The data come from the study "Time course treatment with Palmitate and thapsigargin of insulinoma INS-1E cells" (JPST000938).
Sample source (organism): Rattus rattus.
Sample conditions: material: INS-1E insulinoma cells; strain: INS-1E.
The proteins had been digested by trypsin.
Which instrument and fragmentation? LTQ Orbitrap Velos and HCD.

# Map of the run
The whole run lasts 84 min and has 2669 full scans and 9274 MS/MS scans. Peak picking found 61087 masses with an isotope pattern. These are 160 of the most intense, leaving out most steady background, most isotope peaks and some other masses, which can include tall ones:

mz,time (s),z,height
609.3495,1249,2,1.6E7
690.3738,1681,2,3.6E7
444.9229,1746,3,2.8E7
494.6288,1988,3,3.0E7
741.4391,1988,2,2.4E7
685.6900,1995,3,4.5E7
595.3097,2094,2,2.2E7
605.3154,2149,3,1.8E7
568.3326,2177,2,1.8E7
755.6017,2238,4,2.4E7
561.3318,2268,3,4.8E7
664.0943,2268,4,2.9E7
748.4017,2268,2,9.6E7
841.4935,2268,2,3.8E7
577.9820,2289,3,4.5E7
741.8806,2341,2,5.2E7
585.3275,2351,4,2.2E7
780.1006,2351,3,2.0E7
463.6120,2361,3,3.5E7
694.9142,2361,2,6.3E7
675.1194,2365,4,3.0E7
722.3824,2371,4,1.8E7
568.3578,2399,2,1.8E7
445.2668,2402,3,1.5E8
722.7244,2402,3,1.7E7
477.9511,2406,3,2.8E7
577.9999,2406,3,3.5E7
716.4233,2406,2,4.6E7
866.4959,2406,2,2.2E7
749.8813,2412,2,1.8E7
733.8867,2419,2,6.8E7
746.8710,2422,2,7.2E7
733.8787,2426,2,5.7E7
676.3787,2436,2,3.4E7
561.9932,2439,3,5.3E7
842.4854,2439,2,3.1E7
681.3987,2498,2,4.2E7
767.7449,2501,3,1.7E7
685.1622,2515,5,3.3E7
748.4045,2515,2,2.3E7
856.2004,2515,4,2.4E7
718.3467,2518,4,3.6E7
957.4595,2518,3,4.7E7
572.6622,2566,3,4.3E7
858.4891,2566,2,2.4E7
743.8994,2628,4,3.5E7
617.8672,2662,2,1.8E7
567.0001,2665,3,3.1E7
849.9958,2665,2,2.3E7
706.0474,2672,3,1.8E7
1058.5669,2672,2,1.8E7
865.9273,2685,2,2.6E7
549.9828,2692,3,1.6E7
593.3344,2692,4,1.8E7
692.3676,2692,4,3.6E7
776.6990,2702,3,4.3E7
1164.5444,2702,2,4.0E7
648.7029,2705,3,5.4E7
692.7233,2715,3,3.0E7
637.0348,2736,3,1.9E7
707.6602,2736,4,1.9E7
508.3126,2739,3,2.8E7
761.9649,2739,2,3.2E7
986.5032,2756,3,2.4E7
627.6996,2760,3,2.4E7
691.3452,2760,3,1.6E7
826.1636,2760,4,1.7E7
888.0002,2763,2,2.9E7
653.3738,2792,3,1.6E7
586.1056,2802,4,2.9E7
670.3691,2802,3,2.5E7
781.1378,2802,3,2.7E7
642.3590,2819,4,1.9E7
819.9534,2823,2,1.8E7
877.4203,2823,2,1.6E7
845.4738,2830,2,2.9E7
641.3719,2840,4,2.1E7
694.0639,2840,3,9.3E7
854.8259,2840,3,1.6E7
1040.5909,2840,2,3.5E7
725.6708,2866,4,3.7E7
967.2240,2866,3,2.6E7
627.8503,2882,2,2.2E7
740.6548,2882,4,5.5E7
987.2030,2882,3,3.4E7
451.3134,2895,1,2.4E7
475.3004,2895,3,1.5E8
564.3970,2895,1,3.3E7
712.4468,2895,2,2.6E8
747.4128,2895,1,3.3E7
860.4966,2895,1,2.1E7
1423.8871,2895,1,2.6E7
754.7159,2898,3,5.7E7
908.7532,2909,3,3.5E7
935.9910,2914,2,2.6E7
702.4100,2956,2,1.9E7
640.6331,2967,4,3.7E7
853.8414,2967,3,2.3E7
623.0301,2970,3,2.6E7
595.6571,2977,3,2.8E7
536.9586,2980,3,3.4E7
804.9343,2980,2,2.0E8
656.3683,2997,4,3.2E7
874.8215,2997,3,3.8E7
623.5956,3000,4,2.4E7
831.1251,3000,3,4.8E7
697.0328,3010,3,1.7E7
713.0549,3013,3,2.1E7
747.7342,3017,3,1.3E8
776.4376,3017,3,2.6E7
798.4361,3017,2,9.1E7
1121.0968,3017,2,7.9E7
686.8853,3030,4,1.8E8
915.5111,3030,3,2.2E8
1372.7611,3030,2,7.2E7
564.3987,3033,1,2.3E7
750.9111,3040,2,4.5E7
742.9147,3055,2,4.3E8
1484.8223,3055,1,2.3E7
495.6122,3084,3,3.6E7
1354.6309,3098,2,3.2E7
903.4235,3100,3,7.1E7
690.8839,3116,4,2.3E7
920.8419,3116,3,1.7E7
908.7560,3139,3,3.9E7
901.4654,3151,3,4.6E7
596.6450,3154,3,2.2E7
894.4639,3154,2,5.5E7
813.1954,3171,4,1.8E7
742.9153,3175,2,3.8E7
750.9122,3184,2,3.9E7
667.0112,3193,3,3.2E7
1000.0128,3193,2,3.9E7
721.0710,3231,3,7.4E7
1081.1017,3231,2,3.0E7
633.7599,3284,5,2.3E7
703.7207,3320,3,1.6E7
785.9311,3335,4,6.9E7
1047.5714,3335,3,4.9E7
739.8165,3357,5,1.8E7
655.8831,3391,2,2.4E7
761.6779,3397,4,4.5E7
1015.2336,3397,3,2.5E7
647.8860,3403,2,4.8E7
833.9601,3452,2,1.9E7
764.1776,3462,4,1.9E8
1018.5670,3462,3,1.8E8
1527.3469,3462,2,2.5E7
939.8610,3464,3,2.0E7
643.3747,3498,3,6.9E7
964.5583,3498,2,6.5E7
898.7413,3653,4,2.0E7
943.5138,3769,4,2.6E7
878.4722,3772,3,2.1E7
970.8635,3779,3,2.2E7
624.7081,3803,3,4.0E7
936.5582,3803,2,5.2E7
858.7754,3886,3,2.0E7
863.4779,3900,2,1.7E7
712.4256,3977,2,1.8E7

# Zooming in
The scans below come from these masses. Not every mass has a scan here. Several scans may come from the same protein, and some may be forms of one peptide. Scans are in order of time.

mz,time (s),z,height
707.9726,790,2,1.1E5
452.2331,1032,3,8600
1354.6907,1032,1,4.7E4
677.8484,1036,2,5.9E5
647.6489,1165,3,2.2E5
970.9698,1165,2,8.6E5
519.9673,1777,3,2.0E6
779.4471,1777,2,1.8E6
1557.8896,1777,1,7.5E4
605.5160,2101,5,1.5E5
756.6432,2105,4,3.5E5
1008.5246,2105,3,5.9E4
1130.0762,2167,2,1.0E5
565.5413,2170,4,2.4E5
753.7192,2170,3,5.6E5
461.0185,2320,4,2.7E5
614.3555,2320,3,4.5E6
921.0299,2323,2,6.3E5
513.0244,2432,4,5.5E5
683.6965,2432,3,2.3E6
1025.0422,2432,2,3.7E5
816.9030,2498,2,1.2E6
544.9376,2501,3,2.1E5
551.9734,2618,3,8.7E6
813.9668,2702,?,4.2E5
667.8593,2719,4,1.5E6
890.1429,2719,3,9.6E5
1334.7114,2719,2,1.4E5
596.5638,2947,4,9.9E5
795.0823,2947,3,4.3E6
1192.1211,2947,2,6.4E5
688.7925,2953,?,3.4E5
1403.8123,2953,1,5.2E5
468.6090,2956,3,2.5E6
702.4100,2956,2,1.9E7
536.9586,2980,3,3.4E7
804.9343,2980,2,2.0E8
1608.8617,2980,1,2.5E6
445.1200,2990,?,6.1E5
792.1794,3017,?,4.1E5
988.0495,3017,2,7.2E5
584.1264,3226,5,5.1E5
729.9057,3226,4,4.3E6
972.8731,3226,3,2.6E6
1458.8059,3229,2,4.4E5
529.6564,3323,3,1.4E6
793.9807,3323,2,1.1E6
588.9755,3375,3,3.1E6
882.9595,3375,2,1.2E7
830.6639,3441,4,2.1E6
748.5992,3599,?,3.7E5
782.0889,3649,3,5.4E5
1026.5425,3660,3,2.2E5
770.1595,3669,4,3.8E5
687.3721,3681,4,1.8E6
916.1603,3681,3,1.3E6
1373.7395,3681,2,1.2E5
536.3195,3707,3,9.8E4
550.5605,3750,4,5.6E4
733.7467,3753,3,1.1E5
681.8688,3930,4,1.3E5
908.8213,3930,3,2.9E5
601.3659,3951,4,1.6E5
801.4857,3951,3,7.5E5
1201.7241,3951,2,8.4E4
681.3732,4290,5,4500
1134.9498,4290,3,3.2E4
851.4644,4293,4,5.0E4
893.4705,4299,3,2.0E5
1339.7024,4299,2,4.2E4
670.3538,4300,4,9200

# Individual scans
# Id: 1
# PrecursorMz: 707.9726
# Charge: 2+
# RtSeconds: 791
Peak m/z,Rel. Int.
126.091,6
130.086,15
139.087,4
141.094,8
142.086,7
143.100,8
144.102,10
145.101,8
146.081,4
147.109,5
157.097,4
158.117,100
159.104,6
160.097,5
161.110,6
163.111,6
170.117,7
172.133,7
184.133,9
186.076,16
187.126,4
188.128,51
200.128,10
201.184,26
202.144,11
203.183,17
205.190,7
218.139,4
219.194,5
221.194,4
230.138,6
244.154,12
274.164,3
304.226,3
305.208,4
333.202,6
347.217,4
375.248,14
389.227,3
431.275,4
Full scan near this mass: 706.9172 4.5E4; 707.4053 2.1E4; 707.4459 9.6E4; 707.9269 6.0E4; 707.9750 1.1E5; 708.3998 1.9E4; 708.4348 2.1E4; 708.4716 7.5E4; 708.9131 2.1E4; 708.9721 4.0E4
Match: no confident match

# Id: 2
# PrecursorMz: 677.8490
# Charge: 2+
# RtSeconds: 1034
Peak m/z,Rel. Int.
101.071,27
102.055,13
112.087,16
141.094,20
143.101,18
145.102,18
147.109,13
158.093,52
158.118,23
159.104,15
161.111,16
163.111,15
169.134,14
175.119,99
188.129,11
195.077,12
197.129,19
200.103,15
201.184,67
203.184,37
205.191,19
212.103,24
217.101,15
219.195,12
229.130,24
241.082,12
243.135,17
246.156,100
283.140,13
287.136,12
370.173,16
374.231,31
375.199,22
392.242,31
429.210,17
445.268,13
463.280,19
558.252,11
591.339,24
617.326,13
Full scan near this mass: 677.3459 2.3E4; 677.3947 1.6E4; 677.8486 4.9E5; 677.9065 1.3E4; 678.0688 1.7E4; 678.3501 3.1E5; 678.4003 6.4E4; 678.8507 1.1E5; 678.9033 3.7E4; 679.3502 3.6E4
Match: (+304.21)-SAQM(+15.99)LEEAR [99%]
Fragment assignments:
246.156 → y2
175.119 → y1
158.093 → y1-NH3
392.242 → b1
101.071 → immonium Q
229.130 → y2-NH3
591.339 → b3
375.199 → y3
463.280 → b2
243.135 → int LE
112.087 → immonium R-NH3
200.103 → int AQ
445.268 → b2-H2O
617.326 → y5
102.055 → immonium E

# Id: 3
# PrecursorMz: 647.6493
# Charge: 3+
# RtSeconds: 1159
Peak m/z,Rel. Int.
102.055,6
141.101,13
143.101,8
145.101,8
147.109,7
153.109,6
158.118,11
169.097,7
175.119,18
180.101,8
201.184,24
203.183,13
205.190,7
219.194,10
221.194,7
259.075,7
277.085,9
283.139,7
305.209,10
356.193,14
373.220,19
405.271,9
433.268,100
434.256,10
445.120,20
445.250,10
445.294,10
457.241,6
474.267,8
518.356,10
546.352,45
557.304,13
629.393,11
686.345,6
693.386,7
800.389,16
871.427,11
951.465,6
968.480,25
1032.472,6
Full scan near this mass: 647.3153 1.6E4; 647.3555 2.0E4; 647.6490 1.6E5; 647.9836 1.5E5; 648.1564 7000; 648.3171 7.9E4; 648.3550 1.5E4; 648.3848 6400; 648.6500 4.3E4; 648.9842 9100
Match: (+304.21)-QLM(+15.99)ESPANEM(+15.99)TPTR [99%]
Fragment assignments:
433.268 → b1
546.352 → b2
968.480 → y9-CH4SO
373.220 → y3
175.119 → y1
800.389 → y7-CH4SO
356.193 → y3-NH3
141.101 → int PA-CO
557.304 → y5-CH4SO
871.427 → y8-CH4SO
629.393 → b3-CH4SO
305.209 → tag ion
518.356 → a2
277.085 → int M(+15.99)E
405.271 → a1
474.267 → y4
169.097 → int PA
693.386 → b3
259.075 → int M(+15.99)E-H2O
283.139 → int PAN
457.241 → y4-NH3
102.055 → immonium E
686.345 → y6-CH4SO
1032.472 → y9

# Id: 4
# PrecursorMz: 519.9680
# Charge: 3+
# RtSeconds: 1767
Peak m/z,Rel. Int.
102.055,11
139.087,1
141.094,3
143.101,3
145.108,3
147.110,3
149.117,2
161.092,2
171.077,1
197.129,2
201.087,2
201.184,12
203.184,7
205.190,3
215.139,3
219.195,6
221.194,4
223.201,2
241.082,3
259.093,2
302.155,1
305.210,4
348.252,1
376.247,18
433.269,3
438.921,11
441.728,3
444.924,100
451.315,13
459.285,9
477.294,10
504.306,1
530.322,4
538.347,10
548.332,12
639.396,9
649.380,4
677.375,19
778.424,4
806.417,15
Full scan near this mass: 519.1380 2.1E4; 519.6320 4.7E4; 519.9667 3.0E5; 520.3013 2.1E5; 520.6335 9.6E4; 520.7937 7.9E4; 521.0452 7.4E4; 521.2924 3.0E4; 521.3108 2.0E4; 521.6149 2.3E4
Match: (+304.21)-ATAEEITSK(+304.21) [99%]
Fragment assignments:
677.375 → b4
376.247 → b1
806.417 → b5
451.315 → y1
548.332 → b3
102.055 → immonium E
538.347 → y2
477.294 → b2
459.285 → b2-H2O
639.396 → y3
778.424 → a5
530.322 → b3-H2O
305.210 → tag ion
649.380 → a4
348.252 → a1

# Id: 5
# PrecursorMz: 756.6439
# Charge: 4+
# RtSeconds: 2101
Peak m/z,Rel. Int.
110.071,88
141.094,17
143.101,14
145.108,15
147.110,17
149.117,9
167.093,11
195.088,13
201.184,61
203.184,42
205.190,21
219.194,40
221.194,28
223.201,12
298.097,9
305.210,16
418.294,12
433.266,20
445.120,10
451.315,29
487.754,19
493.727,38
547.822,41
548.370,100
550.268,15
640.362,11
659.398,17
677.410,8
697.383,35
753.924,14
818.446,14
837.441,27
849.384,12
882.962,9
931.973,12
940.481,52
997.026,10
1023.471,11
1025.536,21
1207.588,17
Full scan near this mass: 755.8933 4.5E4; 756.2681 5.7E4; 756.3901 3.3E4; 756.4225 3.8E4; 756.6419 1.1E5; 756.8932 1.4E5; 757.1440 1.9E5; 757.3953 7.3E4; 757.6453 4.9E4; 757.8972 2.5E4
Match: (+304.21)-QK(+304.21)NN(+0.98)GQNLEEDLGHC(+57.02)EPK(+304.21) [90%]; or (+304.21)-QK(+304.21)N(+0.98)NGQNLEEDLGHC(+57.02)EPK(+304.21) [5%]
Fragment assignments, taking the likeliest candidate:
548.370 → y2
110.071 → immonium H
940.481 → b11++
547.822 → b4++
697.383 → b7++
451.315 → y1
837.441 → y4
1025.536 → b13++
433.266 → b1
487.754 → y5++
659.398 → y3-H2O
305.210 → tag ion
818.446 → b9++
753.924 → b8++
195.088 → int GH
931.973 → b11-NH3++
640.362 → b6++
167.093 → int GH-CO
997.026 → b12++
882.962 → b10++
298.097 → int HC(+57.02)
677.410 → y3

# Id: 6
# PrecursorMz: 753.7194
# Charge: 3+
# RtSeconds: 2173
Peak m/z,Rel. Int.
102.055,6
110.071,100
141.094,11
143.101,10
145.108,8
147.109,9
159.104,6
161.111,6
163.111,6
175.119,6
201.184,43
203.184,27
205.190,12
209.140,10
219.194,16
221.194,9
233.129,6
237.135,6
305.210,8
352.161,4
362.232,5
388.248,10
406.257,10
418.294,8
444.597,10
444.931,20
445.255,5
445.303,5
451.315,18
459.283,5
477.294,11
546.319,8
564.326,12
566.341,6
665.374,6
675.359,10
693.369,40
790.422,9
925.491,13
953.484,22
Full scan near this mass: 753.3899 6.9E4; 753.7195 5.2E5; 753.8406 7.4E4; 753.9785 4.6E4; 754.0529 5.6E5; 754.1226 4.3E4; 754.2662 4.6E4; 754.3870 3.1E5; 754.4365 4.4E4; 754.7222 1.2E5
Match: (+304.21)-TASEPYHVDNFQDK(+304.21) [99%]
Fragment assignments:
110.071 → immonium H
693.369 → b4
953.484 → b6
451.315 → y1
925.491 → a6
564.326 → b3
477.294 → b2
209.140 → int HV-CO
675.359 → b4-H2O
406.257 → b1
790.422 → b5
546.319 → b3-H2O
305.210 → tag ion
665.374 → a4
237.135 → int HV
566.341 → y2
102.055 → immonium E
459.283 → b2-H2O
352.161 → int HVD

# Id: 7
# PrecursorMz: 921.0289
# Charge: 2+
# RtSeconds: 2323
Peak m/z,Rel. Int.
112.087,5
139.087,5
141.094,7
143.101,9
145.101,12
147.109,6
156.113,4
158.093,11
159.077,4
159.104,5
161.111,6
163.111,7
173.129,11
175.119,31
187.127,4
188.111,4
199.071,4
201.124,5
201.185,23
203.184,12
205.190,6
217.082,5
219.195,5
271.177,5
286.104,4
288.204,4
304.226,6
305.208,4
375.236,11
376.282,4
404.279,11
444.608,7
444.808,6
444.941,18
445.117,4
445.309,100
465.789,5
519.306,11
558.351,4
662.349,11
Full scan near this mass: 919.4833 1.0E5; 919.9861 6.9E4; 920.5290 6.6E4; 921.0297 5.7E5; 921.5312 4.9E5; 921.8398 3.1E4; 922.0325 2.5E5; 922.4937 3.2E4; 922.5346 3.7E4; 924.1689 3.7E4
Match: (+304.21)-VDK(+304.21)LDASESLR [99%]
Fragment assignments:
175.119 → y1
158.093 → y1-NH3
375.236 → y3
519.306 → b2
404.279 → b1
662.349 → y6
271.177 → y2-NH3
112.087 → immonium R-NH3
305.208 → tag ion
288.204 → y2

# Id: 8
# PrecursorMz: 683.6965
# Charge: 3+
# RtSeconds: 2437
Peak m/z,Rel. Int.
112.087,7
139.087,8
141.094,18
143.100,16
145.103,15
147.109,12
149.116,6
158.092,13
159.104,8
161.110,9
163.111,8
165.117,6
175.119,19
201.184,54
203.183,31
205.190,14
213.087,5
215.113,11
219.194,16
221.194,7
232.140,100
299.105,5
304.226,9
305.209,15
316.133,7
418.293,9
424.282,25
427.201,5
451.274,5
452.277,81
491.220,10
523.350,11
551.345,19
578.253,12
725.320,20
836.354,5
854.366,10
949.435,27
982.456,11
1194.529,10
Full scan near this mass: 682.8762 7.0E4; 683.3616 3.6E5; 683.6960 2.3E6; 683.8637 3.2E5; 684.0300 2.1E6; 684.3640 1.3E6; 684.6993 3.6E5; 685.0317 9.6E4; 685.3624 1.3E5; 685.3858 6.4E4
Match: (+304.21)-FVPDK(+304.21)EFSGSDGR [99%]
Fragment assignments:
232.140 → y2
452.277 → b1
424.282 → a1
725.320 → y7
175.119 → y1
551.345 → b2
305.209 → tag ion
158.092 → y1-NH3
578.253 → y6
523.350 → a2
215.113 → y2-NH3
854.366 → y8
491.220 → y5
112.087 → immonium R-NH3
213.087 → int PD
836.354 → y8-H2O

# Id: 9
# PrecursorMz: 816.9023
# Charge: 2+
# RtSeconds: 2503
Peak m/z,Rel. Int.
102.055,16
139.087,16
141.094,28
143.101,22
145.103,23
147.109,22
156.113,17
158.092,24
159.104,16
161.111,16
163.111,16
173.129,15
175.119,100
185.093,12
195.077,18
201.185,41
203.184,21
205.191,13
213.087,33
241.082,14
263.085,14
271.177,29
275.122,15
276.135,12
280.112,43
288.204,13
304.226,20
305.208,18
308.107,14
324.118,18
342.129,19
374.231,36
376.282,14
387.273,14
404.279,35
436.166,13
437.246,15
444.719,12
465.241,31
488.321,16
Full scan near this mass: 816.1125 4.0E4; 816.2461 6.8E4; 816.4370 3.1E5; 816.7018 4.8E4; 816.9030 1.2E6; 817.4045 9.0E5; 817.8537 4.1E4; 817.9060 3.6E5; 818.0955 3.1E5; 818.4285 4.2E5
Match: (+304.21)-C(+57.02)FQM(+15.99)EETVLR [99%]
Fragment assignments:
175.119 → y1
465.241 → b1
271.177 → y2-NH3
158.092 → y1-NH3
305.208 → tag ion
488.321 → y4
102.055 → immonium E
437.246 → a1
387.273 → y3
288.204 → y2

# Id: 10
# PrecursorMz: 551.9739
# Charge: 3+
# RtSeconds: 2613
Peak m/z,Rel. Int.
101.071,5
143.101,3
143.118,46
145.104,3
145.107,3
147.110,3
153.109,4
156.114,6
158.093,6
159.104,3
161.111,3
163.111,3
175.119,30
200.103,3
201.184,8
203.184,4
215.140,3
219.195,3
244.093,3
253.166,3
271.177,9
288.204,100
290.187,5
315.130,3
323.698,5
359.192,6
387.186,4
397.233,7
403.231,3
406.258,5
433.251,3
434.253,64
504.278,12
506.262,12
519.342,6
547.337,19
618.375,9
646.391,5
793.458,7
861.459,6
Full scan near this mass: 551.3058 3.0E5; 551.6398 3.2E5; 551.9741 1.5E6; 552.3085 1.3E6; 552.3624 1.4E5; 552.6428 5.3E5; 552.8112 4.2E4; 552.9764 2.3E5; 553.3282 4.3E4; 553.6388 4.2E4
Match: unidentified

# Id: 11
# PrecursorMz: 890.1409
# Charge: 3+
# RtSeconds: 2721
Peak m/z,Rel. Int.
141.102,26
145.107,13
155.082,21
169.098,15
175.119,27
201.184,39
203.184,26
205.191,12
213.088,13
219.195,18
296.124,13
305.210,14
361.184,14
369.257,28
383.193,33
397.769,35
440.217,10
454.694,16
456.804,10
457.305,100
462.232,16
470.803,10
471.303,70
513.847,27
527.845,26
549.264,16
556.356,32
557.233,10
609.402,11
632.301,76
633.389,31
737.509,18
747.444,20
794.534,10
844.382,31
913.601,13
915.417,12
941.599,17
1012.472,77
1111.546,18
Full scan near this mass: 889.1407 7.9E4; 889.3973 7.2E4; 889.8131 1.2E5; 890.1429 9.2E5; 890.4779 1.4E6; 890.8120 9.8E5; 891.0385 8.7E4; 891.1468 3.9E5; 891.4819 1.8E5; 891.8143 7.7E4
Match: (+304.21)-K(+304.21)GFIGPGIDVPAPDM(+15.99)STGER [99%]
Fragment assignments:
1012.472 → y10-CH4SO
632.301 → y6-CH4SO
471.303 → b3++
397.769 → b2++
383.193 → int PGID
556.356 → b5++
633.389 → b7++
844.382 → y8-CH4SO
369.257 → b1++
175.119 → y1
527.845 → b4++
747.444 → b9++
1111.546 → y11-CH4SO
737.509 → b1
941.599 → b3
462.232 → y4
549.264 → y5
454.694 → y8++
361.184 → y3
305.210 → tag ion
913.601 → a3
915.417 → y9-CH4SO
794.534 → b2

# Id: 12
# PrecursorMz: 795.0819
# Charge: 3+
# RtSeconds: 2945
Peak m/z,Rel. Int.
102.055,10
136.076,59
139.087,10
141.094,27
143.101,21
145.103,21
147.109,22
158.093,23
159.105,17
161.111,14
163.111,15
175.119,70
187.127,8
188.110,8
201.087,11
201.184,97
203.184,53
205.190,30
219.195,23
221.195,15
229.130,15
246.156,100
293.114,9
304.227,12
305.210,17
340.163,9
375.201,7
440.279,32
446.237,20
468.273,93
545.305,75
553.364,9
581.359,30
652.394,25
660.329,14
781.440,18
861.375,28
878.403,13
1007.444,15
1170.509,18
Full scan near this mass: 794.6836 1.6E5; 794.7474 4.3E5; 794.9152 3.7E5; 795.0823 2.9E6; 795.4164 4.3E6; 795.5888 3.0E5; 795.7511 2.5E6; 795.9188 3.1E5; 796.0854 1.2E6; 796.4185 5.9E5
Match: (+304.21)-YLAEK(+304.21)YEW(+31.99)DVAEAR [90%]
Fragment assignments:
246.156 → y2
468.273 → b1
545.305 → y5
175.119 → y1
136.076 → immonium Y
440.279 → a1
581.359 → b2
861.375 → y7-NH3
652.394 → b3
158.093 → y1-NH3
446.237 → y4
1170.509 → y9
781.440 → b4
305.210 → tag ion
229.130 → y2-NH3
1007.444 → y8
660.329 → y6
878.403 → y7
201.087 → int AE
102.055 → immonium E
553.364 → a2
293.114 → int YE
375.201 → y3

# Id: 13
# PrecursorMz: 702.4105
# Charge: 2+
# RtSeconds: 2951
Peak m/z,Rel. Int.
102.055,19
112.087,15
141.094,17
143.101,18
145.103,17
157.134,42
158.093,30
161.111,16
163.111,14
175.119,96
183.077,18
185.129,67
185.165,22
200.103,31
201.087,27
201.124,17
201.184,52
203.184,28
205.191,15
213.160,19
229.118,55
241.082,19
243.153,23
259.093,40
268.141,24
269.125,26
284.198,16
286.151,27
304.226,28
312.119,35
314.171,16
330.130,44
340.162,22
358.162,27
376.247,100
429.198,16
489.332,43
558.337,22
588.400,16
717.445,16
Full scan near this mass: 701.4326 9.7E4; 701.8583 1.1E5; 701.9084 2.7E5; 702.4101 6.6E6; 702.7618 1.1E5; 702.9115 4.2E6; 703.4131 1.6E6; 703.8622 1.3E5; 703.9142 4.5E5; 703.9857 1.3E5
Match: (+304.21)-ALVEEALAQR [99%]
Fragment assignments:
376.247 → b1
175.119 → y1
330.130 → int EEA
489.332 → b2
312.119 → int EEA-H2O
158.093 → y1-NH3
358.162 → int VEE
286.151 → y2-NH3
558.337 → y5
102.055 → immonium E
429.198 → int VEEA
717.445 → b4
588.400 → b3
314.171 → int EAL
112.087 → immonium R-NH3

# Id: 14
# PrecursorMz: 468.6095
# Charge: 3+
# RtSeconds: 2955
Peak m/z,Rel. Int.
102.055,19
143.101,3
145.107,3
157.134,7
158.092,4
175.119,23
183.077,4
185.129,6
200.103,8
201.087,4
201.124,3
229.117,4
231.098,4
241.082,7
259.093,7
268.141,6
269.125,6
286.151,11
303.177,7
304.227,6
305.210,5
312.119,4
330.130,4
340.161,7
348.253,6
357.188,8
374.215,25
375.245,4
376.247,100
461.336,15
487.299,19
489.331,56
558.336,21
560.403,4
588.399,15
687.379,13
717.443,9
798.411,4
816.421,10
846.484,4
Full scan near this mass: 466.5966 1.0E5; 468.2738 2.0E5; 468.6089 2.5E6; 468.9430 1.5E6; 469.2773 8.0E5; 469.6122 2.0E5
Same neutral mass as scan 13, at another charge and at about the same time. Recurring here: scan 13's b1, b2, b3, b4, y1 and y5.
Match: (+304.21)-ALVEEALAQR [99%]
Fragment assignments:
376.247 → b1
489.331 → b2
374.215 → y3
175.119 → y1
558.336 → y5
102.055 → immonium E
487.299 → y4
588.399 → b3
461.336 → a2
687.379 → y6
286.151 → y2-NH3
816.421 → y7
717.443 → b4
357.188 → y3-NH3
200.103 → int AQ
303.177 → y2
241.082 → int EE-H2O
157.134 → int AL-CO
259.093 → int EE
185.129 → int AL
348.253 → a1
305.210 → tag ion
798.411 → y7-H2O
312.119 → int EEA-H2O
183.077 → int EA-H2O
330.130 → int EEA
201.087 → int EA
560.403 → a3
229.117 → int VE
231.098 → int EE-CO
846.484 → b5
158.092 → y1-NH3
201.124 → int VE-CO

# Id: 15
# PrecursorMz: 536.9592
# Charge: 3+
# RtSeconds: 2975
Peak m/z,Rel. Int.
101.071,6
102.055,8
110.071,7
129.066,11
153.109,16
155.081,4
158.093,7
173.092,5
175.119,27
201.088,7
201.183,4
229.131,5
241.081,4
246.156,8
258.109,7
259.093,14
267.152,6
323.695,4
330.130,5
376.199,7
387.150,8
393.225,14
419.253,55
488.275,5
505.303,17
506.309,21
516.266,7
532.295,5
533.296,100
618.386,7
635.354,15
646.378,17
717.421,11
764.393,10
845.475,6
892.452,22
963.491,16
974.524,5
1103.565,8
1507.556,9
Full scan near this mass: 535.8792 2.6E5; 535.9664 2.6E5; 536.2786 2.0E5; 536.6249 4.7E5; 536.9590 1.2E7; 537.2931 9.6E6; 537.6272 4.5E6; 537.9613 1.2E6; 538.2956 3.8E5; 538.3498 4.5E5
Match: (+304.21)-NNLAGAEELFAR [99%]
Fragment assignments:
533.296 → b2
419.253 → b1
175.119 → y1
892.452 → y8
506.309 → y4
646.378 → b3
505.303 → a2
963.491 → y9
635.354 → y5
393.225 → y3
259.093 → int EE
129.066 → int AG
717.421 → b4
764.393 → y6
387.150 → int GAEE
102.055 → immonium E
246.156 → y2
1103.565 → b8
258.109 → int GAE
618.386 → a3
376.199 → y3-NH3
158.093 → y1-NH3
201.088 → int AE
101.071 → int AG-CO
845.475 → b6
229.131 → y2-NH3
974.524 → b7
330.130 → int AEE
173.092 → int AE-CO
241.081 → int EE-H2O

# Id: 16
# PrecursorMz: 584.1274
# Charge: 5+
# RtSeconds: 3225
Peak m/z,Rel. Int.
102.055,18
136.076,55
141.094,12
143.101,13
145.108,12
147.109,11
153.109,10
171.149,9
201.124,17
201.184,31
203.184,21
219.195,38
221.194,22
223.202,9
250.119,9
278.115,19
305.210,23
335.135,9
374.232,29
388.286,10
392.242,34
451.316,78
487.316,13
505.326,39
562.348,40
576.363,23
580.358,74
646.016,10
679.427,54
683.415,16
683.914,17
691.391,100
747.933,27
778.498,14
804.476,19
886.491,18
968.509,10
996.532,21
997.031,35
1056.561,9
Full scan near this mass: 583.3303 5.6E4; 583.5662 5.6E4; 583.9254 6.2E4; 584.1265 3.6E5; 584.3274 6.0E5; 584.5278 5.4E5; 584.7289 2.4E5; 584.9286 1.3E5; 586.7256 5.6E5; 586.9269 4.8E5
Match: (+304.21)-SLADIEK(+304.21)EYNYGFVVEK(+304.21) [99%]
Fragment assignments:
691.391 → b4
451.316 → y1
580.358 → y2
136.076 → immonium Y
679.427 → y3
562.348 → y2-H2O
505.326 → b2
997.031 → b12++ isotope
392.242 → b1
747.933 → b8++
305.210 → tag ion
576.363 → b3
996.532 → b12++
278.115 → int YN
804.476 → b5
102.055 → immonium E
886.491 → b10++
683.914 → b7++ isotope
683.415 → b7++
778.498 → y4
487.316 → b2-H2O
250.119 → int YN-CO
335.135 → int NYG

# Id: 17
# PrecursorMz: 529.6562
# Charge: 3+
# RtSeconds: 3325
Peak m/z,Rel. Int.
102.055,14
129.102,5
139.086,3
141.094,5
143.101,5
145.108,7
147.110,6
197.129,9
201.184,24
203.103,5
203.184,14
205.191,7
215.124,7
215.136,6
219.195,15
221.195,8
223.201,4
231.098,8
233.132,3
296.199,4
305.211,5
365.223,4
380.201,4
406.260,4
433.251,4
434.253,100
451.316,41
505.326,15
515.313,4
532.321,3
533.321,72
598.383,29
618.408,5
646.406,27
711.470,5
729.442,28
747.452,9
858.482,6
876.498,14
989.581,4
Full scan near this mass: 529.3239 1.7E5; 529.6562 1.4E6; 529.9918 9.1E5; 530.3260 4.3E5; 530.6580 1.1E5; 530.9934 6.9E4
Match: (+304.21)-EVLTEIFK(+304.21) [99%]
Fragment assignments:
434.253 → b1
533.321 → b2
451.316 → y1
598.383 → y2
729.442 → b4-H2O
646.406 → b3
505.326 → a2
102.055 → immonium E
876.498 → b5
197.129 → int LT-H2O
747.452 → b4
231.098 → int TE
858.482 → b5-H2O
215.136 → int LT
203.103 → int TE-CO
305.211 → tag ion
711.470 → y3
618.408 → a3
406.260 → a1
989.581 → b6
515.313 → b2-H2O

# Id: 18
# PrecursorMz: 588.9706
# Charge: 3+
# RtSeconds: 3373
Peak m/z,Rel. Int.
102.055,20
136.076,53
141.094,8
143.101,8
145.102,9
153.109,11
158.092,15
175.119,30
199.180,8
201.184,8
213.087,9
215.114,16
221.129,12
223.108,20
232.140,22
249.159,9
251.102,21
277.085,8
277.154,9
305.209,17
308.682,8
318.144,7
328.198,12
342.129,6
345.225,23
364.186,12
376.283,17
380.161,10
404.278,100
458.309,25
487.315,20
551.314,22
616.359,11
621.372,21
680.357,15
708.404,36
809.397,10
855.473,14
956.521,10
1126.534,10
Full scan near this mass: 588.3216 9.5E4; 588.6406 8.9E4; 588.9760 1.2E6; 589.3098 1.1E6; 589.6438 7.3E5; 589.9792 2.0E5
Match: (+304.21)-VM(+15.99)EETFSYLLGR [90%]
Fragment assignments:
404.278 → b1
136.076 → immonium Y
708.404 → y6
175.119 → y1
458.309 → y4
345.225 → y3
551.314 → b2
232.140 → y2
621.372 → y5
251.102 → int SY
223.108 → int SY-CO
102.055 → immonium E
487.315 → b2-CH4SO
305.209 → tag ion
376.283 → a1
215.114 → y2-NH3
680.357 → b3
158.092 → y1-NH3
855.473 → y7
328.198 → y3-NH3
364.186 → int SYL
616.359 → b3-CH4SO
1126.534 → b7-H2O
956.521 → y8
809.397 → b4
249.159 → int YL-CO
277.154 → int YL
277.085 → int M(+15.99)E

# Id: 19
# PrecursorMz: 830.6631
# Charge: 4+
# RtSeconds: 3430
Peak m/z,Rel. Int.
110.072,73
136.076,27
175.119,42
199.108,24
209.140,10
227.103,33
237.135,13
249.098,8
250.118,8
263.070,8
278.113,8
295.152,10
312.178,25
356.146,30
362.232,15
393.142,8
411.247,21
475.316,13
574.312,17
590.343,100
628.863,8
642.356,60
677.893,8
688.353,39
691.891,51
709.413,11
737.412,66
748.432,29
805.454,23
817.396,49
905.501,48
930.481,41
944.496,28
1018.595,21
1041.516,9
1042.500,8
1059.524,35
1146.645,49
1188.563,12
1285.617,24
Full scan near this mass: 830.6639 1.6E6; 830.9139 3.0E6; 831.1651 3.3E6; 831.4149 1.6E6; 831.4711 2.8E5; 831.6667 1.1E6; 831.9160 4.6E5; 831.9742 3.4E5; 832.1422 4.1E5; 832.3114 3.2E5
Match: (+304.21)-GLDFPAIQHVINYDM(+15.99)PEEIENYVHR [99%]
Fragment assignments:
590.343 → b3
110.072 → immonium H
737.412 → b4
642.356 → b9++
691.891 → b10++
1146.645 → b8
817.396 → y6
905.501 → b6
175.119 → y1
930.481 → y7
688.353 → y5
1059.524 → y8
227.103 → int PE
356.146 → int PEE
748.432 → b11++
944.496 → b14++
136.076 → immonium Y
312.178 → y2
1285.617 → y10
199.108 → int PE-CO
805.454 → b12++
1018.595 → b7
411.247 → y3
574.312 → y4
362.232 → b1
475.316 → b2
237.135 → int HV
1188.563 → y9
709.413 → a4
209.140 → int HV-CO
295.152 → y2-NH3
1041.516 → y8-H2O
393.142 → int NYD
263.070 → int DM(+15.99)
250.118 → int NY-CO
1042.500 → y8-NH3
278.113 → int NY

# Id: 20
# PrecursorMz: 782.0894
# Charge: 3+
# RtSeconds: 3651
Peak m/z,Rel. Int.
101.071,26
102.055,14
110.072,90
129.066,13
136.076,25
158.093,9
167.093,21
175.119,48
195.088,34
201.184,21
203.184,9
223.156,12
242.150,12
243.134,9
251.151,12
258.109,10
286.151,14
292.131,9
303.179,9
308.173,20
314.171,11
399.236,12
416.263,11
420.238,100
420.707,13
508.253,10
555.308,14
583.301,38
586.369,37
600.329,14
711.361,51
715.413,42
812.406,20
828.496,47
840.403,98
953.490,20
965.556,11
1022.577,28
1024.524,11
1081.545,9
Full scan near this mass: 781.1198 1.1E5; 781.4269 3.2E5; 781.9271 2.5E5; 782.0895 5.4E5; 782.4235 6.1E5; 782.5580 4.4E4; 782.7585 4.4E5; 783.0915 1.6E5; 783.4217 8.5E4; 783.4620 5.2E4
Match: (+304.21)-DYQEIAGQLGHLEAVLQR [99%]
Fragment assignments:
420.238 → b1
840.403 → b4
110.072 → immonium H
711.361 → b3
175.119 → y1
828.496 → y7
715.413 → y6
583.301 → b2
586.369 → y5
195.088 → int GH
1022.577 → y9
101.071 → immonium Q
136.076 → immonium Y
167.093 → int GH-CO
308.173 → int LGH
812.406 → a4
953.490 → b5
102.055 → immonium E
286.151 → y2-NH3
555.308 → a2
129.066 → int AG
223.156 → int HL-CO
251.151 → int HL
242.150 → int QL
399.236 → y3-NH3
314.171 → int EIA
416.263 → y3
1024.524 → b6
965.556 → y8
258.109 → int QE
292.131 → int YQ
303.179 → y2
243.134 → int EI
158.093 → y1-NH3
1081.545 → b7

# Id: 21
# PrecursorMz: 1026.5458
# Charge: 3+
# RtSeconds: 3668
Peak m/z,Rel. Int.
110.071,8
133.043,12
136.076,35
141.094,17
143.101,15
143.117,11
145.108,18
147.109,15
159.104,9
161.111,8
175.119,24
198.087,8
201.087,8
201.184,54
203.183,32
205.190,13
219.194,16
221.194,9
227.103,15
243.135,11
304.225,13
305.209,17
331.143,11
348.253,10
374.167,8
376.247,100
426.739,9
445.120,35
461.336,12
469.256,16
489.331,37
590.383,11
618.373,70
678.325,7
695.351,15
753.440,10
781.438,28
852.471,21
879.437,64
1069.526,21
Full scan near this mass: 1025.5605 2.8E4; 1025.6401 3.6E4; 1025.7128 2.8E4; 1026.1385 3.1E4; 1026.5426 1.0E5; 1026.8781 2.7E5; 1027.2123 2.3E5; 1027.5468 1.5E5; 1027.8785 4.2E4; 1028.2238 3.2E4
Match: (+304.21)-ALEYAC(+57.02)GIEAEVVGK(+304.21)PSPEFFR [90%]
Fragment assignments:
376.247 → b1
618.373 → b3
879.437 → y7
489.331 → b2
136.076 → immonium Y
781.438 → b4
175.119 → y1
1069.526 → b7
852.471 → b5
305.209 → tag ion
469.256 → y3
695.351 → y5
227.103 → int PE
133.043 → immonium C(cam)
461.336 → a2
331.143 → int C(+57.02)GI
590.383 → a3
243.135 → int LE
753.440 → a4
348.253 → a1
374.167 → int PEF
201.087 → int EA
678.325 → y5-NH3

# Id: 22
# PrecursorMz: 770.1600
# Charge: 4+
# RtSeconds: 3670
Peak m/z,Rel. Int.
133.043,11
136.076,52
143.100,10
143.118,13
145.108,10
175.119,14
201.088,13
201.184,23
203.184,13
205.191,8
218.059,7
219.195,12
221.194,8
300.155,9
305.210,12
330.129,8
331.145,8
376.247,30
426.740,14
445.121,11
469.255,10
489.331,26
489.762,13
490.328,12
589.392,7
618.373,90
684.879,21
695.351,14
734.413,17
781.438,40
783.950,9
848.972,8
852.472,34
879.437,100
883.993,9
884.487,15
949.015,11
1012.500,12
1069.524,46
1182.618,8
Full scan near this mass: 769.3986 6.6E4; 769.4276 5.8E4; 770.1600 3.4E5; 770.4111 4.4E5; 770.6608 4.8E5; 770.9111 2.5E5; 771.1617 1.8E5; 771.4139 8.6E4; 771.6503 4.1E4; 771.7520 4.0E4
The same neutral mass as scan 21, in a different charge state and at about the same time. The peaks in common include that scan's b3, b4, b5, b7, y1, y3, y5 and y7.
Match: (+304.21)-ALEYAC(+57.02)GIEAEVVGK(+304.21)PSPEFFR [99%]
Fragment assignments:
879.437 → y7
618.373 → b3
136.076 → immonium Y
1069.524 → b7
781.438 → b4
852.472 → b5
376.247 → b1
489.331 → b2
684.879 → y9++
734.413 → y10++
884.487 → y13++ isotope
695.351 → y5
175.119 → y1
201.088 → int EA
305.210 → tag ion
490.328 → int GK(+304.21)
1012.500 → b6
133.043 → immonium C(cam)
469.255 → y3
783.950 → y11++
300.155 → int GIE
883.993 → y13++
330.129 → int EAE
331.145 → int C(+57.02)GI
1182.618 → b8
218.059 → int C(+57.02)G
589.392 → int VGK(+304.21)

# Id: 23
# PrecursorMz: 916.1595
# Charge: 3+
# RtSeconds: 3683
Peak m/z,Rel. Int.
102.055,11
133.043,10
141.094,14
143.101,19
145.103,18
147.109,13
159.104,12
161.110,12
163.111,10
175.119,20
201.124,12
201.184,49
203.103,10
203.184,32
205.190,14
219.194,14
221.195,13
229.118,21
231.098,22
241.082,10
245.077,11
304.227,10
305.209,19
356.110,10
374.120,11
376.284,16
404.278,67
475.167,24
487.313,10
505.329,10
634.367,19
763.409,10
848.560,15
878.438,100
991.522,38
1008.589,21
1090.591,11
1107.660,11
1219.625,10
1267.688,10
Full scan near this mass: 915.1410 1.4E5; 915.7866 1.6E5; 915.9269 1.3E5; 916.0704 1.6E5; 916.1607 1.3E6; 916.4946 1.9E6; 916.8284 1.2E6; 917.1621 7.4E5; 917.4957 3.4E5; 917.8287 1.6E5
Match: (+304.21)-VTEEDIVELFC(+57.02)VC(+57.02)GALK(+304.21)R [99%]
Fragment assignments:
878.438 → b5
404.278 → b1
991.522 → b6
475.167 → int TEED
231.098 → int TE
229.118 → int DI
1008.589 → y6
175.119 → y1
305.209 → tag ion
634.367 → b3
376.284 → a1
848.560 → y5
201.124 → int DI-CO
1090.591 → b7
102.055 → immonium E
1107.660 → y7
374.120 → int EED
245.077 → int ED
356.110 → int EED-H2O
133.043 → immonium C(cam)
505.329 → b2
1267.688 → y8
487.313 → b2-H2O
203.103 → int TE-CO
1219.625 → b8
763.409 → b4

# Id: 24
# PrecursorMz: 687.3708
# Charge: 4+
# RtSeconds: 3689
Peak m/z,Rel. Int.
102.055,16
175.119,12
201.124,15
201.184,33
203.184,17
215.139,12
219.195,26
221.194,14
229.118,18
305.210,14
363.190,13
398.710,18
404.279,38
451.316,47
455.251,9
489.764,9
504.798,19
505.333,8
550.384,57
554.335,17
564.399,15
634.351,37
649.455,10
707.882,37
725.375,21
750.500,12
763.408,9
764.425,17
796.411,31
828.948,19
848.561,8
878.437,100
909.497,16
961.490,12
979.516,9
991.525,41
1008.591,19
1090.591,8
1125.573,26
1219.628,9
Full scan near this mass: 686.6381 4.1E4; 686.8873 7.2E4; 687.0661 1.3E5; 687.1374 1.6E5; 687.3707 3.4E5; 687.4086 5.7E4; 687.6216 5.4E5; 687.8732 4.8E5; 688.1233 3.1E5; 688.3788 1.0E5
The same neutral mass as scan 23, in a different charge state and at about the same time. Recurring here: scan 23's b4, b5, b6, b7, b8, y1, y5 and y6.
Match: (+304.21)-VTEEDIVELFC(+57.02)VC(+57.02)GALK(+304.21)R [99%]
Fragment assignments:
878.437 → b5
991.525 → b6
404.279 → b1
707.882 → y9++
504.798 → y6++
828.948 → y11++
1008.591 → y6
229.118 → int DI
554.335 → y7++
764.425 → y10++
102.055 → immonium E
201.124 → int DI-CO
305.210 → tag ion
175.119 → y1
763.408 → b4
1219.628 → b8
505.333 → b2
848.561 → y5
1090.591 → b7

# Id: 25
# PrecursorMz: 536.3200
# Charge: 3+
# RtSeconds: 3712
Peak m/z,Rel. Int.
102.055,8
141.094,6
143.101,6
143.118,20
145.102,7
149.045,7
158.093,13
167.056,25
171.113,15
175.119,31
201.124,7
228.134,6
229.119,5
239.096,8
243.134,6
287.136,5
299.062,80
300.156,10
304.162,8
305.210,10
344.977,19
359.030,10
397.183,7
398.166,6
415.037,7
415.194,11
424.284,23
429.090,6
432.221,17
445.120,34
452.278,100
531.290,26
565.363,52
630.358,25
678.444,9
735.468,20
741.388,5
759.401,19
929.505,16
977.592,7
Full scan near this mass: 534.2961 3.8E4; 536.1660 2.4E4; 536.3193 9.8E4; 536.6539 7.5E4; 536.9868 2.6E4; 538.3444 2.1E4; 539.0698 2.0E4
Match: (+304.21)-FLIGLEVVQER [99%]
Fragment assignments:
452.278 → b1
565.363 → b2
175.119 → y1
531.290 → y4
630.358 → y5
424.284 → a1
735.468 → b4
143.118 → int IG-CO
759.401 → y6
432.221 → y3
929.505 → y8
171.113 → int IG
158.093 → y1-NH3
415.194 → y3-NH3
305.210 → tag ion
300.156 → int GLE
678.444 → b3
304.162 → y2
102.055 → immonium E
977.592 → b6
201.124 → int EV-CO
228.134 → int VQ
243.134 → int LE
229.119 → int EV
287.136 → y2-NH3
741.388 → y6-H2O

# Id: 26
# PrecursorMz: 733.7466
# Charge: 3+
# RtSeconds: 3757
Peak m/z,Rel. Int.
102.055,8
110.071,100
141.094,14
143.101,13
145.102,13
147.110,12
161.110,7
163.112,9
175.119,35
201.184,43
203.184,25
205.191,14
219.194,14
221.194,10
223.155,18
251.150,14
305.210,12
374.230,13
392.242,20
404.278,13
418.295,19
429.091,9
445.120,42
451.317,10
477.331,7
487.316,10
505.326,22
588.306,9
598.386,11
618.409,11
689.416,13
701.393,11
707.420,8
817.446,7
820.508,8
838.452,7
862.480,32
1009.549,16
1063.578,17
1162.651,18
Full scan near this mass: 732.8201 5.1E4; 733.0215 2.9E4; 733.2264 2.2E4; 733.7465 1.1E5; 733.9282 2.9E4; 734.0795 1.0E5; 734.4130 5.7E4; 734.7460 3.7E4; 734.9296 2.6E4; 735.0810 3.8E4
Match: (+304.21)-ISTTLIGLEEHLNALDR [99%]
Fragment assignments:
110.071 → immonium H
175.119 → y1
505.326 → b2
418.295 → b1
689.416 → b4-H2O
305.210 → tag ion
701.393 → y6
487.316 → b2-H2O
588.306 → y5
707.420 → b4
102.055 → immonium E
820.508 → b5
477.331 → a2
838.452 → y7

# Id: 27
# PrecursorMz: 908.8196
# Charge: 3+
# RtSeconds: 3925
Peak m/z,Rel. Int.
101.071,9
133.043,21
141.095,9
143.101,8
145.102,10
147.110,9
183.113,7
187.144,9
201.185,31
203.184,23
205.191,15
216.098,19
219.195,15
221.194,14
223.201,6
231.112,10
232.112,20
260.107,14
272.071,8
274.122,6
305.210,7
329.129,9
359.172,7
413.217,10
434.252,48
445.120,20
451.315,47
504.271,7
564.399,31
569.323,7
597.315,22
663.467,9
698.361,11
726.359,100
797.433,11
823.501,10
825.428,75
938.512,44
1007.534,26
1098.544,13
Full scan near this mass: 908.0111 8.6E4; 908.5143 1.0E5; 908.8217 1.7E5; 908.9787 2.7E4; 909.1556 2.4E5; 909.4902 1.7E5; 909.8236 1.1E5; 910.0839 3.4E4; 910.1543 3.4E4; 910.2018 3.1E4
Match: (+304.21)-EYEVLC(+57.02)VSQFTLQC(+57.02)VLK(+304.21) [99%]
Fragment assignments:
726.359 → b3
825.428 → b4
434.252 → b1
451.315 → y1
938.512 → b5
564.399 → y2
597.315 → b2
133.043 → immonium C(cam)
232.112 → int C(+57.02)V-CO
216.098 → int SQ
260.107 → int C(+57.02)V
1098.544 → b6
698.361 → a3
797.433 → a4
823.501 → y4
663.467 → y3
101.071 → immonium Q
569.323 → a2
305.210 → tag ion
274.122 → int LC(+57.02)

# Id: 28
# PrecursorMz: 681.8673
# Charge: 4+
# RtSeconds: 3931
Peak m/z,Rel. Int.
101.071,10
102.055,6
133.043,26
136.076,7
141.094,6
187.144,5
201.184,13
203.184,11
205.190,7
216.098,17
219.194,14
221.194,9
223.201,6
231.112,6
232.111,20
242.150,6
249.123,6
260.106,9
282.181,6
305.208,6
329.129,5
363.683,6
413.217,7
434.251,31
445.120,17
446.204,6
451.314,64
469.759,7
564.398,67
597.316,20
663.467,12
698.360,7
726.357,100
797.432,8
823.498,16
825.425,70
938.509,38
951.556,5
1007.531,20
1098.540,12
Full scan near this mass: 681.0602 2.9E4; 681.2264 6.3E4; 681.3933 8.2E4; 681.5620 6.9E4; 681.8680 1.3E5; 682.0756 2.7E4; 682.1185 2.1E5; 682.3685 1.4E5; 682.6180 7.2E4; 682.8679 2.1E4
The same neutral mass as scan 27, in a different charge state and at about the same time. Shared peaks include scan 27's b3, b4, b5, b6, y1, y2, y3 and y4.
Match: (+304.21)-EYEVLC(+57.02)VSQFTLQC(+57.02)VLK(+304.21) [99%]
Fragment assignments:
726.357 → b3
825.425 → b4
564.398 → y2
451.314 → y1
938.509 → b5
434.251 → b1
133.043 → immonium C(cam)
597.316 → b2
232.111 → int C(+57.02)V-CO
216.098 → int SQ
823.498 → y4
1098.540 → b6
663.467 → y3
101.071 → immonium Q
260.106 → int C(+57.02)V
797.432 → a4
698.360 → a3
136.076 → immonium Y
305.208 → tag ion
102.055 → immonium E
249.123 → int FT
231.112 → int FT-H2O
242.150 → int LQ
951.556 → y5

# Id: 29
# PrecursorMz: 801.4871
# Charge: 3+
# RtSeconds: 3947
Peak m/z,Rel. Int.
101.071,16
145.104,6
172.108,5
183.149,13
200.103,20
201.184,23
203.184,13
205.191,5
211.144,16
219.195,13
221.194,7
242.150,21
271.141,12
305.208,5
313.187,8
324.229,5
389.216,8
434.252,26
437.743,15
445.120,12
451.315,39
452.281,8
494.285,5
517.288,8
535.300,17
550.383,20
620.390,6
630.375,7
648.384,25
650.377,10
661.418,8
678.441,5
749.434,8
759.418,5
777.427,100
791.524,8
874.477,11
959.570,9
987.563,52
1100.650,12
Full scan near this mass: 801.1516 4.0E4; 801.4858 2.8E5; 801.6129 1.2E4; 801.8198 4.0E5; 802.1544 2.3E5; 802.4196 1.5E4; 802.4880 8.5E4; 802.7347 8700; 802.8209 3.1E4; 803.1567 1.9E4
Match: (+304.21)-ETLEPLIQAAQLLQVK(+304.21) [99%]
Fragment assignments:
777.427 → b4
987.563 → b6
451.315 → y1
434.252 → b1
648.384 → b3
242.150 → int IQ
550.383 → y2
200.103 → int QA
535.300 → b2
101.071 → immonium Q
211.144 → int PL
183.149 → int PL-CO
271.141 → int QAA
1100.650 → b7
874.477 → b5
959.570 → a6
313.187 → int IQA
791.524 → y4
517.288 → b2-H2O
661.418 → y3-NH3
749.434 → a4
452.281 → int PLIQ
630.375 → b3-H2O
620.390 → a3
324.229 → int PLI
305.208 → tag ion
678.441 → y3
759.418 → b4-H2O
172.108 → int QA-CO

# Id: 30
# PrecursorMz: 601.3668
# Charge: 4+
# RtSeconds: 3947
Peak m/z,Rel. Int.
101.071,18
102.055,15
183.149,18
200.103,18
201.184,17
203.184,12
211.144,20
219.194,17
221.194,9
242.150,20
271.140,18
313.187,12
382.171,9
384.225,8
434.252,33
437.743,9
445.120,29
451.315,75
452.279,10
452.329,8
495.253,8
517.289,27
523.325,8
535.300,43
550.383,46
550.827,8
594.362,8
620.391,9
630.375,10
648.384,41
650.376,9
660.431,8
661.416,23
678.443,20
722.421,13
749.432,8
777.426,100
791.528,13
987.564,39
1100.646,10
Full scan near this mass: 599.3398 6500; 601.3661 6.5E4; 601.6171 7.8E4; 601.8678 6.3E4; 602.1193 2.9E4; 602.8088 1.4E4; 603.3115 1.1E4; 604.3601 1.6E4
Same neutral mass as scan 29, at another charge and at about the same time. Recurring here: that scan's b3, b4, b6, b7, y1, y2, y3 and y4.
Match: (+304.21)-ETLEPLIQAAQLLQVK(+304.21) [99%]
Fragment assignments:
777.426 → b4
451.315 → y1
550.383 → y2
535.300 → b2
648.384 → b3
987.564 → b6
434.252 → b1
517.289 → b2-H2O
661.416 → y3-NH3
242.150 → int IQ
678.443 → y3
211.144 → int PL
101.071 → immonium Q
200.103 → int QA
183.149 → int PL-CO
271.140 → int QAA
102.055 → immonium E
791.528 → y4
313.187 → int IQA
1100.646 → b7
452.279 → int PLIQ
630.375 → b3-H2O
620.391 → a3
594.362 → int PLIQAA
749.432 → a4
384.225 → int IQAA
523.325 → int PLIQA
660.431 → y3-H2O

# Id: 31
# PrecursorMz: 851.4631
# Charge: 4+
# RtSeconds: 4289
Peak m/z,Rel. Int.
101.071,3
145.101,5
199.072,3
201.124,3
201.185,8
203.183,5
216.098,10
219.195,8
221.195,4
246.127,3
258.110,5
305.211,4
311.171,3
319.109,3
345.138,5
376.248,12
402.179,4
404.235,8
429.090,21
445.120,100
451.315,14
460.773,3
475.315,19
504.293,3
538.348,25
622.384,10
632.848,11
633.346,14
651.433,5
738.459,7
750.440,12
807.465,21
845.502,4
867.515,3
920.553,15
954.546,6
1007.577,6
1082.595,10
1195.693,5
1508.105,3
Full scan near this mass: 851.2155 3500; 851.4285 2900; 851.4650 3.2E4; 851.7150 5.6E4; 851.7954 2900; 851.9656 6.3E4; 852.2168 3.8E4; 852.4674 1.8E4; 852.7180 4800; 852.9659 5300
Match: (+304.21)-AVFQGLSQEALSAC(+57.02)IQSLLGASESISK(+304.21) [99%]
Fragment assignments:
538.348 → y2
807.465 → b5
475.315 → b2
920.553 → b6
451.315 → y1
376.248 → b1
750.440 → b4
622.384 → b3
216.098 → int SQ
1082.595 → y8
738.459 → y4
1007.577 → b7
954.546 → y6
345.138 → int SQE
1195.693 → y9
651.433 → y3
258.110 → int QE
402.179 → int C(+57.02)IQ
305.211 → tag ion
319.109 → int SAC(+57.02)
867.515 → y5
504.293 → y7-H2O++
101.071 → immonium Q
201.124 → int LS

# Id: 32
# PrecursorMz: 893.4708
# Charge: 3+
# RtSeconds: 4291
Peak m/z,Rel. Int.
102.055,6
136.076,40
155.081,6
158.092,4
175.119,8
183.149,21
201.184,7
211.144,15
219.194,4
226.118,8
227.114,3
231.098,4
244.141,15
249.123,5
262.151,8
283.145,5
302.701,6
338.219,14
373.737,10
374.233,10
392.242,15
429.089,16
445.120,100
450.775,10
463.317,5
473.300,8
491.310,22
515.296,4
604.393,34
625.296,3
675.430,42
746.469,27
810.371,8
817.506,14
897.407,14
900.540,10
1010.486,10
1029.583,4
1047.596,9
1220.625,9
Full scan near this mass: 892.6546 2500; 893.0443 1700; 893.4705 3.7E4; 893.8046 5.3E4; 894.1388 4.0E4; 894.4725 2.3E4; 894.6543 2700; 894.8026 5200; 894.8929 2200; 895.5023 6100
Match: (+304.21)-SVLAAATEYFTPLLSGQFSESR [99%]
Fragment assignments:
675.430 → b4
136.076 → immonium Y
604.393 → b3
746.469 → b5
491.310 → b2
183.149 → int PL-CO
211.144 → int PL
244.141 → y2-H2O
392.242 → b1
817.506 → b6
897.407 → y8
1010.486 → y9
900.540 → b7-H2O
1047.596 → b8
1220.625 → y11
262.151 → y2
175.119 → y1
810.371 → y7
473.300 → b2-H2O
102.055 → immonium E
249.123 → int FT
463.317 → a2
231.098 → y4-NH3++
158.092 → y1-NH3
1029.583 → b8-H2O
625.296 → y5

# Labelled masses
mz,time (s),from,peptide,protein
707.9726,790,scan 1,unassigned,-
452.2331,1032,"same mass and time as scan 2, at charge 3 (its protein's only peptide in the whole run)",(+304.21)-SAQM(+15.99)LEEAR,Erc1 (rests on one peptide)
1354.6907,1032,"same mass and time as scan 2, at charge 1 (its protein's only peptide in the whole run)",(+304.21)-SAQM(+15.99)LEEAR,Erc1 (rests on one peptide)
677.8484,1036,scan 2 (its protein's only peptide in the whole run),(+304.21)-SAQM(+15.99)LEEAR,Erc1 (rests on one peptide)
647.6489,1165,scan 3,(+304.21)-QLM(+15.99)ESPANEM(+15.99)TPTR,Lap3
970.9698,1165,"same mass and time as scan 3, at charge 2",(+304.21)-QLM(+15.99)ESPANEM(+15.99)TPTR,Lap3
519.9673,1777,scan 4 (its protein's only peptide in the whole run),(+304.21)-ATAEEITSK(+304.21),Decr1 (rests on one peptide)
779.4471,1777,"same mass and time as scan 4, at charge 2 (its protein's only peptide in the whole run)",(+304.21)-ATAEEITSK(+304.21),Decr1 (rests on one peptide)
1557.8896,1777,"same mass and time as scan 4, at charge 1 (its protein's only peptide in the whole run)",(+304.21)-ATAEEITSK(+304.21),Decr1 (rests on one peptide)
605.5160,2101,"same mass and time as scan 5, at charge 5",(+304.21)-QK(+304.21)NN(+0.98)GQNLEEDLGHC(+57.02)EPK(+304.21) (site uncertain),Grpel1
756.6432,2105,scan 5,(+304.21)-QK(+304.21)NN(+0.98)GQNLEEDLGHC(+57.02)EPK(+304.21) (site uncertain),Grpel1
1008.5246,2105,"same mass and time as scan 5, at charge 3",(+304.21)-QK(+304.21)NN(+0.98)GQNLEEDLGHC(+57.02)EPK(+304.21) (site uncertain),Grpel1
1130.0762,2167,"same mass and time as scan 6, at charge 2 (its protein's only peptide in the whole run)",(+304.21)-TASEPYHVDNFQDK(+304.21),Ttl (rests on one peptide)
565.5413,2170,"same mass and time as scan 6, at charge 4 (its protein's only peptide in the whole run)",(+304.21)-TASEPYHVDNFQDK(+304.21),Ttl (rests on one peptide)
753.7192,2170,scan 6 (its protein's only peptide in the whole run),(+304.21)-TASEPYHVDNFQDK(+304.21),Ttl (rests on one peptide)
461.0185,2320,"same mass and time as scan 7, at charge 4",(+304.21)-VDK(+304.21)LDASESLR,Cltc
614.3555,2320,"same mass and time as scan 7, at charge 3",(+304.21)-VDK(+304.21)LDASESLR,Cltc
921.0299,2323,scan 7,(+304.21)-VDK(+304.21)LDASESLR,Cltc
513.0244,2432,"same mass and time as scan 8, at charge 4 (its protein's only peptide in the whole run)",(+304.21)-FVPDK(+304.21)EFSGSDGR,Snw1 (rests on one peptide)
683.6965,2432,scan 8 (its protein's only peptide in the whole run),(+304.21)-FVPDK(+304.21)EFSGSDGR,Snw1 (rests on one peptide)
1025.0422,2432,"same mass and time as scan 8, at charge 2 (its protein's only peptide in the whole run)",(+304.21)-FVPDK(+304.21)EFSGSDGR,Snw1 (rests on one peptide)
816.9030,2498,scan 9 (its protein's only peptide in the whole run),(+304.21)-C(+57.02)FQM(+15.99)EETVLR,Gnl3l (rests on one peptide)
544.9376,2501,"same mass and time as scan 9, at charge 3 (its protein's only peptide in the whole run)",(+304.21)-C(+57.02)FQM(+15.99)EETVLR,Gnl3l (rests on one peptide)
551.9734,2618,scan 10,unassigned,-
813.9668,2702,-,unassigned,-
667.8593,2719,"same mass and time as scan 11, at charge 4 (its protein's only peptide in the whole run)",(+304.21)-K(+304.21)GFIGPGIDVPAPDM(+15.99)STGER,Glud1 (rests on one peptide)
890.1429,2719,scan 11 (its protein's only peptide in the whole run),(+304.21)-K(+304.21)GFIGPGIDVPAPDM(+15.99)STGER,Glud1 (rests on one peptide)
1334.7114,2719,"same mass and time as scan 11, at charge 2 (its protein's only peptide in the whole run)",(+304.21)-K(+304.21)GFIGPGIDVPAPDM(+15.99)STGER,Glud1 (rests on one peptide)
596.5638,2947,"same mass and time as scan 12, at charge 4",(+304.21)-YLAEK(+304.21)YEW(+31.99)DVAEAR,Eef2
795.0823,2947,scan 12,(+304.21)-YLAEK(+304.21)YEW(+31.99)DVAEAR,Eef2
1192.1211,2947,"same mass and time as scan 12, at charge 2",(+304.21)-YLAEK(+304.21)YEW(+31.99)DVAEAR,Eef2
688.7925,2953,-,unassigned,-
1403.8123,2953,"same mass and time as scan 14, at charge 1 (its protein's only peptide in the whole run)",(+304.21)-ALVEEALAQR,Myg1 (rests on one peptide)
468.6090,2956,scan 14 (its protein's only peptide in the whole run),(+304.21)-ALVEEALAQR,Myg1 (rests on one peptide)
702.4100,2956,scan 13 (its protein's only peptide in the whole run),(+304.21)-ALVEEALAQR,Myg1 (rests on one peptide)
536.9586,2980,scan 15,(+304.21)-NNLAGAEELFAR,Cltc
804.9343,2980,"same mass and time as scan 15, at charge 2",(+304.21)-NNLAGAEELFAR,Cltc
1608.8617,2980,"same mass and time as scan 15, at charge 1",(+304.21)-NNLAGAEELFAR,Cltc
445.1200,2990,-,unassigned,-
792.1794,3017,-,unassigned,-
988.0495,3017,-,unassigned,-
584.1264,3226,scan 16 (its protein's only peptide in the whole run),(+304.21)-SLADIEK(+304.21)EYNYGFVVEK(+304.21),Mvb12a (rests on one peptide)
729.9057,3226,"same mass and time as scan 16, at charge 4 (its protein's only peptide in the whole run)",(+304.21)-SLADIEK(+304.21)EYNYGFVVEK(+304.21),Mvb12a (rests on one peptide)
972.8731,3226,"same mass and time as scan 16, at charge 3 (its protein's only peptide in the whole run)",(+304.21)-SLADIEK(+304.21)EYNYGFVVEK(+304.21),Mvb12a (rests on one peptide)
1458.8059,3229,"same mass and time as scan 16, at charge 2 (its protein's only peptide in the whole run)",(+304.21)-SLADIEK(+304.21)EYNYGFVVEK(+304.21),Mvb12a (rests on one peptide)
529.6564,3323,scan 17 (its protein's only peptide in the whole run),(+304.21)-EVLTEIFK(+304.21),Hectd4 (rests on one peptide)
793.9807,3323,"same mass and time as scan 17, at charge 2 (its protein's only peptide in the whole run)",(+304.21)-EVLTEIFK(+304.21),Hectd4 (rests on one peptide)
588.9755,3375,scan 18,(+304.21)-VM(+15.99)EETFSYLLGR,Arg1
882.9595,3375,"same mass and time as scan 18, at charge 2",(+304.21)-VM(+15.99)EETFSYLLGR,Arg1
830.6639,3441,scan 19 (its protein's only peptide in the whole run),(+304.21)-GLDFPAIQHVINYDM(+15.99)PEEIENYVHR,Ddx41 (rests on one peptide)
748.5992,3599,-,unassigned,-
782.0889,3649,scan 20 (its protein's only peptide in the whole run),(+304.21)-DYQEIAGQLGHLEAVLQR,Pml (rests on one peptide)
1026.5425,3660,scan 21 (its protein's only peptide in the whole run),(+304.21)-ALEYAC(+57.02)GIEAEVVGK(+304.21)PSPEFFR,Lhpp (rests on one peptide)
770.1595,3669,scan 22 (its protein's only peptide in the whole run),(+304.21)-ALEYAC(+57.02)GIEAEVVGK(+304.21)PSPEFFR,Lhpp (rests on one peptide)
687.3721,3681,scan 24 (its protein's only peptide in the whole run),(+304.21)-VTEEDIVELFC(+57.02)VC(+57.02)GALK(+304.21)R,Poldip3 (rests on one peptide)
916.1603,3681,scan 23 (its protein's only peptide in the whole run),(+304.21)-VTEEDIVELFC(+57.02)VC(+57.02)GALK(+304.21)R,Poldip3 (rests on one peptide)
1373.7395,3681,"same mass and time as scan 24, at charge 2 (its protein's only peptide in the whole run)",(+304.21)-VTEEDIVELFC(+57.02)VC(+57.02)GALK(+304.21)R,Poldip3 (rests on one peptide)
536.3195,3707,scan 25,(+304.21)-FLIGLEVVQER,Sphkap
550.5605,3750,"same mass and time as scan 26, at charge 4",(+304.21)-ISTTLIGLEEHLNALDR,Tkfc
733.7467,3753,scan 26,(+304.21)-ISTTLIGLEEHLNALDR,Tkfc
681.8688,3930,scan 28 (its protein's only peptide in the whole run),(+304.21)-EYEVLC(+57.02)VSQFTLQC(+57.02)VLK(+304.21),Dtd1 (rests on one peptide)
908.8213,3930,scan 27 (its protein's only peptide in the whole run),(+304.21)-EYEVLC(+57.02)VSQFTLQC(+57.02)VLK(+304.21),Dtd1 (rests on one peptide)
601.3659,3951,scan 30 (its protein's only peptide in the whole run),(+304.21)-ETLEPLIQAAQLLQVK(+304.21),Myo5a (rests on one peptide)
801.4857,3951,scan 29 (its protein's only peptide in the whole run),(+304.21)-ETLEPLIQAAQLLQVK(+304.21),Myo5a (rests on one peptide)
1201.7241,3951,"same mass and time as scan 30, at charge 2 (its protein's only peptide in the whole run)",(+304.21)-ETLEPLIQAAQLLQVK(+304.21),Myo5a (rests on one peptide)
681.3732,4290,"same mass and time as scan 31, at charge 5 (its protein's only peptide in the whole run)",(+304.21)-AVFQGLSQEALSAC(+57.02)IQSLLGASESISK(+304.21),Cog3 (rests on one peptide)
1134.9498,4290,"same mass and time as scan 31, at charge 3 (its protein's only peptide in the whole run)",(+304.21)-AVFQGLSQEALSAC(+57.02)IQSLLGASESISK(+304.21),Cog3 (rests on one peptide)
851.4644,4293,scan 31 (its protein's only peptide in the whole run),(+304.21)-AVFQGLSQEALSAC(+57.02)IQSLLGASESISK(+304.21),Cog3 (rests on one peptide)
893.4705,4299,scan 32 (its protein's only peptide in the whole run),(+304.21)-SVLAAATEYFTPLLSGQFSESR,Klhl11 (rests on one peptide)
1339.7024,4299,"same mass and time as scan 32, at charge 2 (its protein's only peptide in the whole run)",(+304.21)-SVLAAATEYFTPLLSGQFSESR,Klhl11 (rests on one peptide)
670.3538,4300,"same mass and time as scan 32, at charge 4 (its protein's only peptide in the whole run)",(+304.21)-SVLAAATEYFTPLLSGQFSESR,Klhl11 (rests on one peptide)

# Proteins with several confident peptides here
- Scans 7 and 15: 2 peptides of Clathrin heavy chain 1 (Cltc, P11442, Rattus norvegicus). These scans cover residues 355-366 and 1610-1620 of its 1675 residues.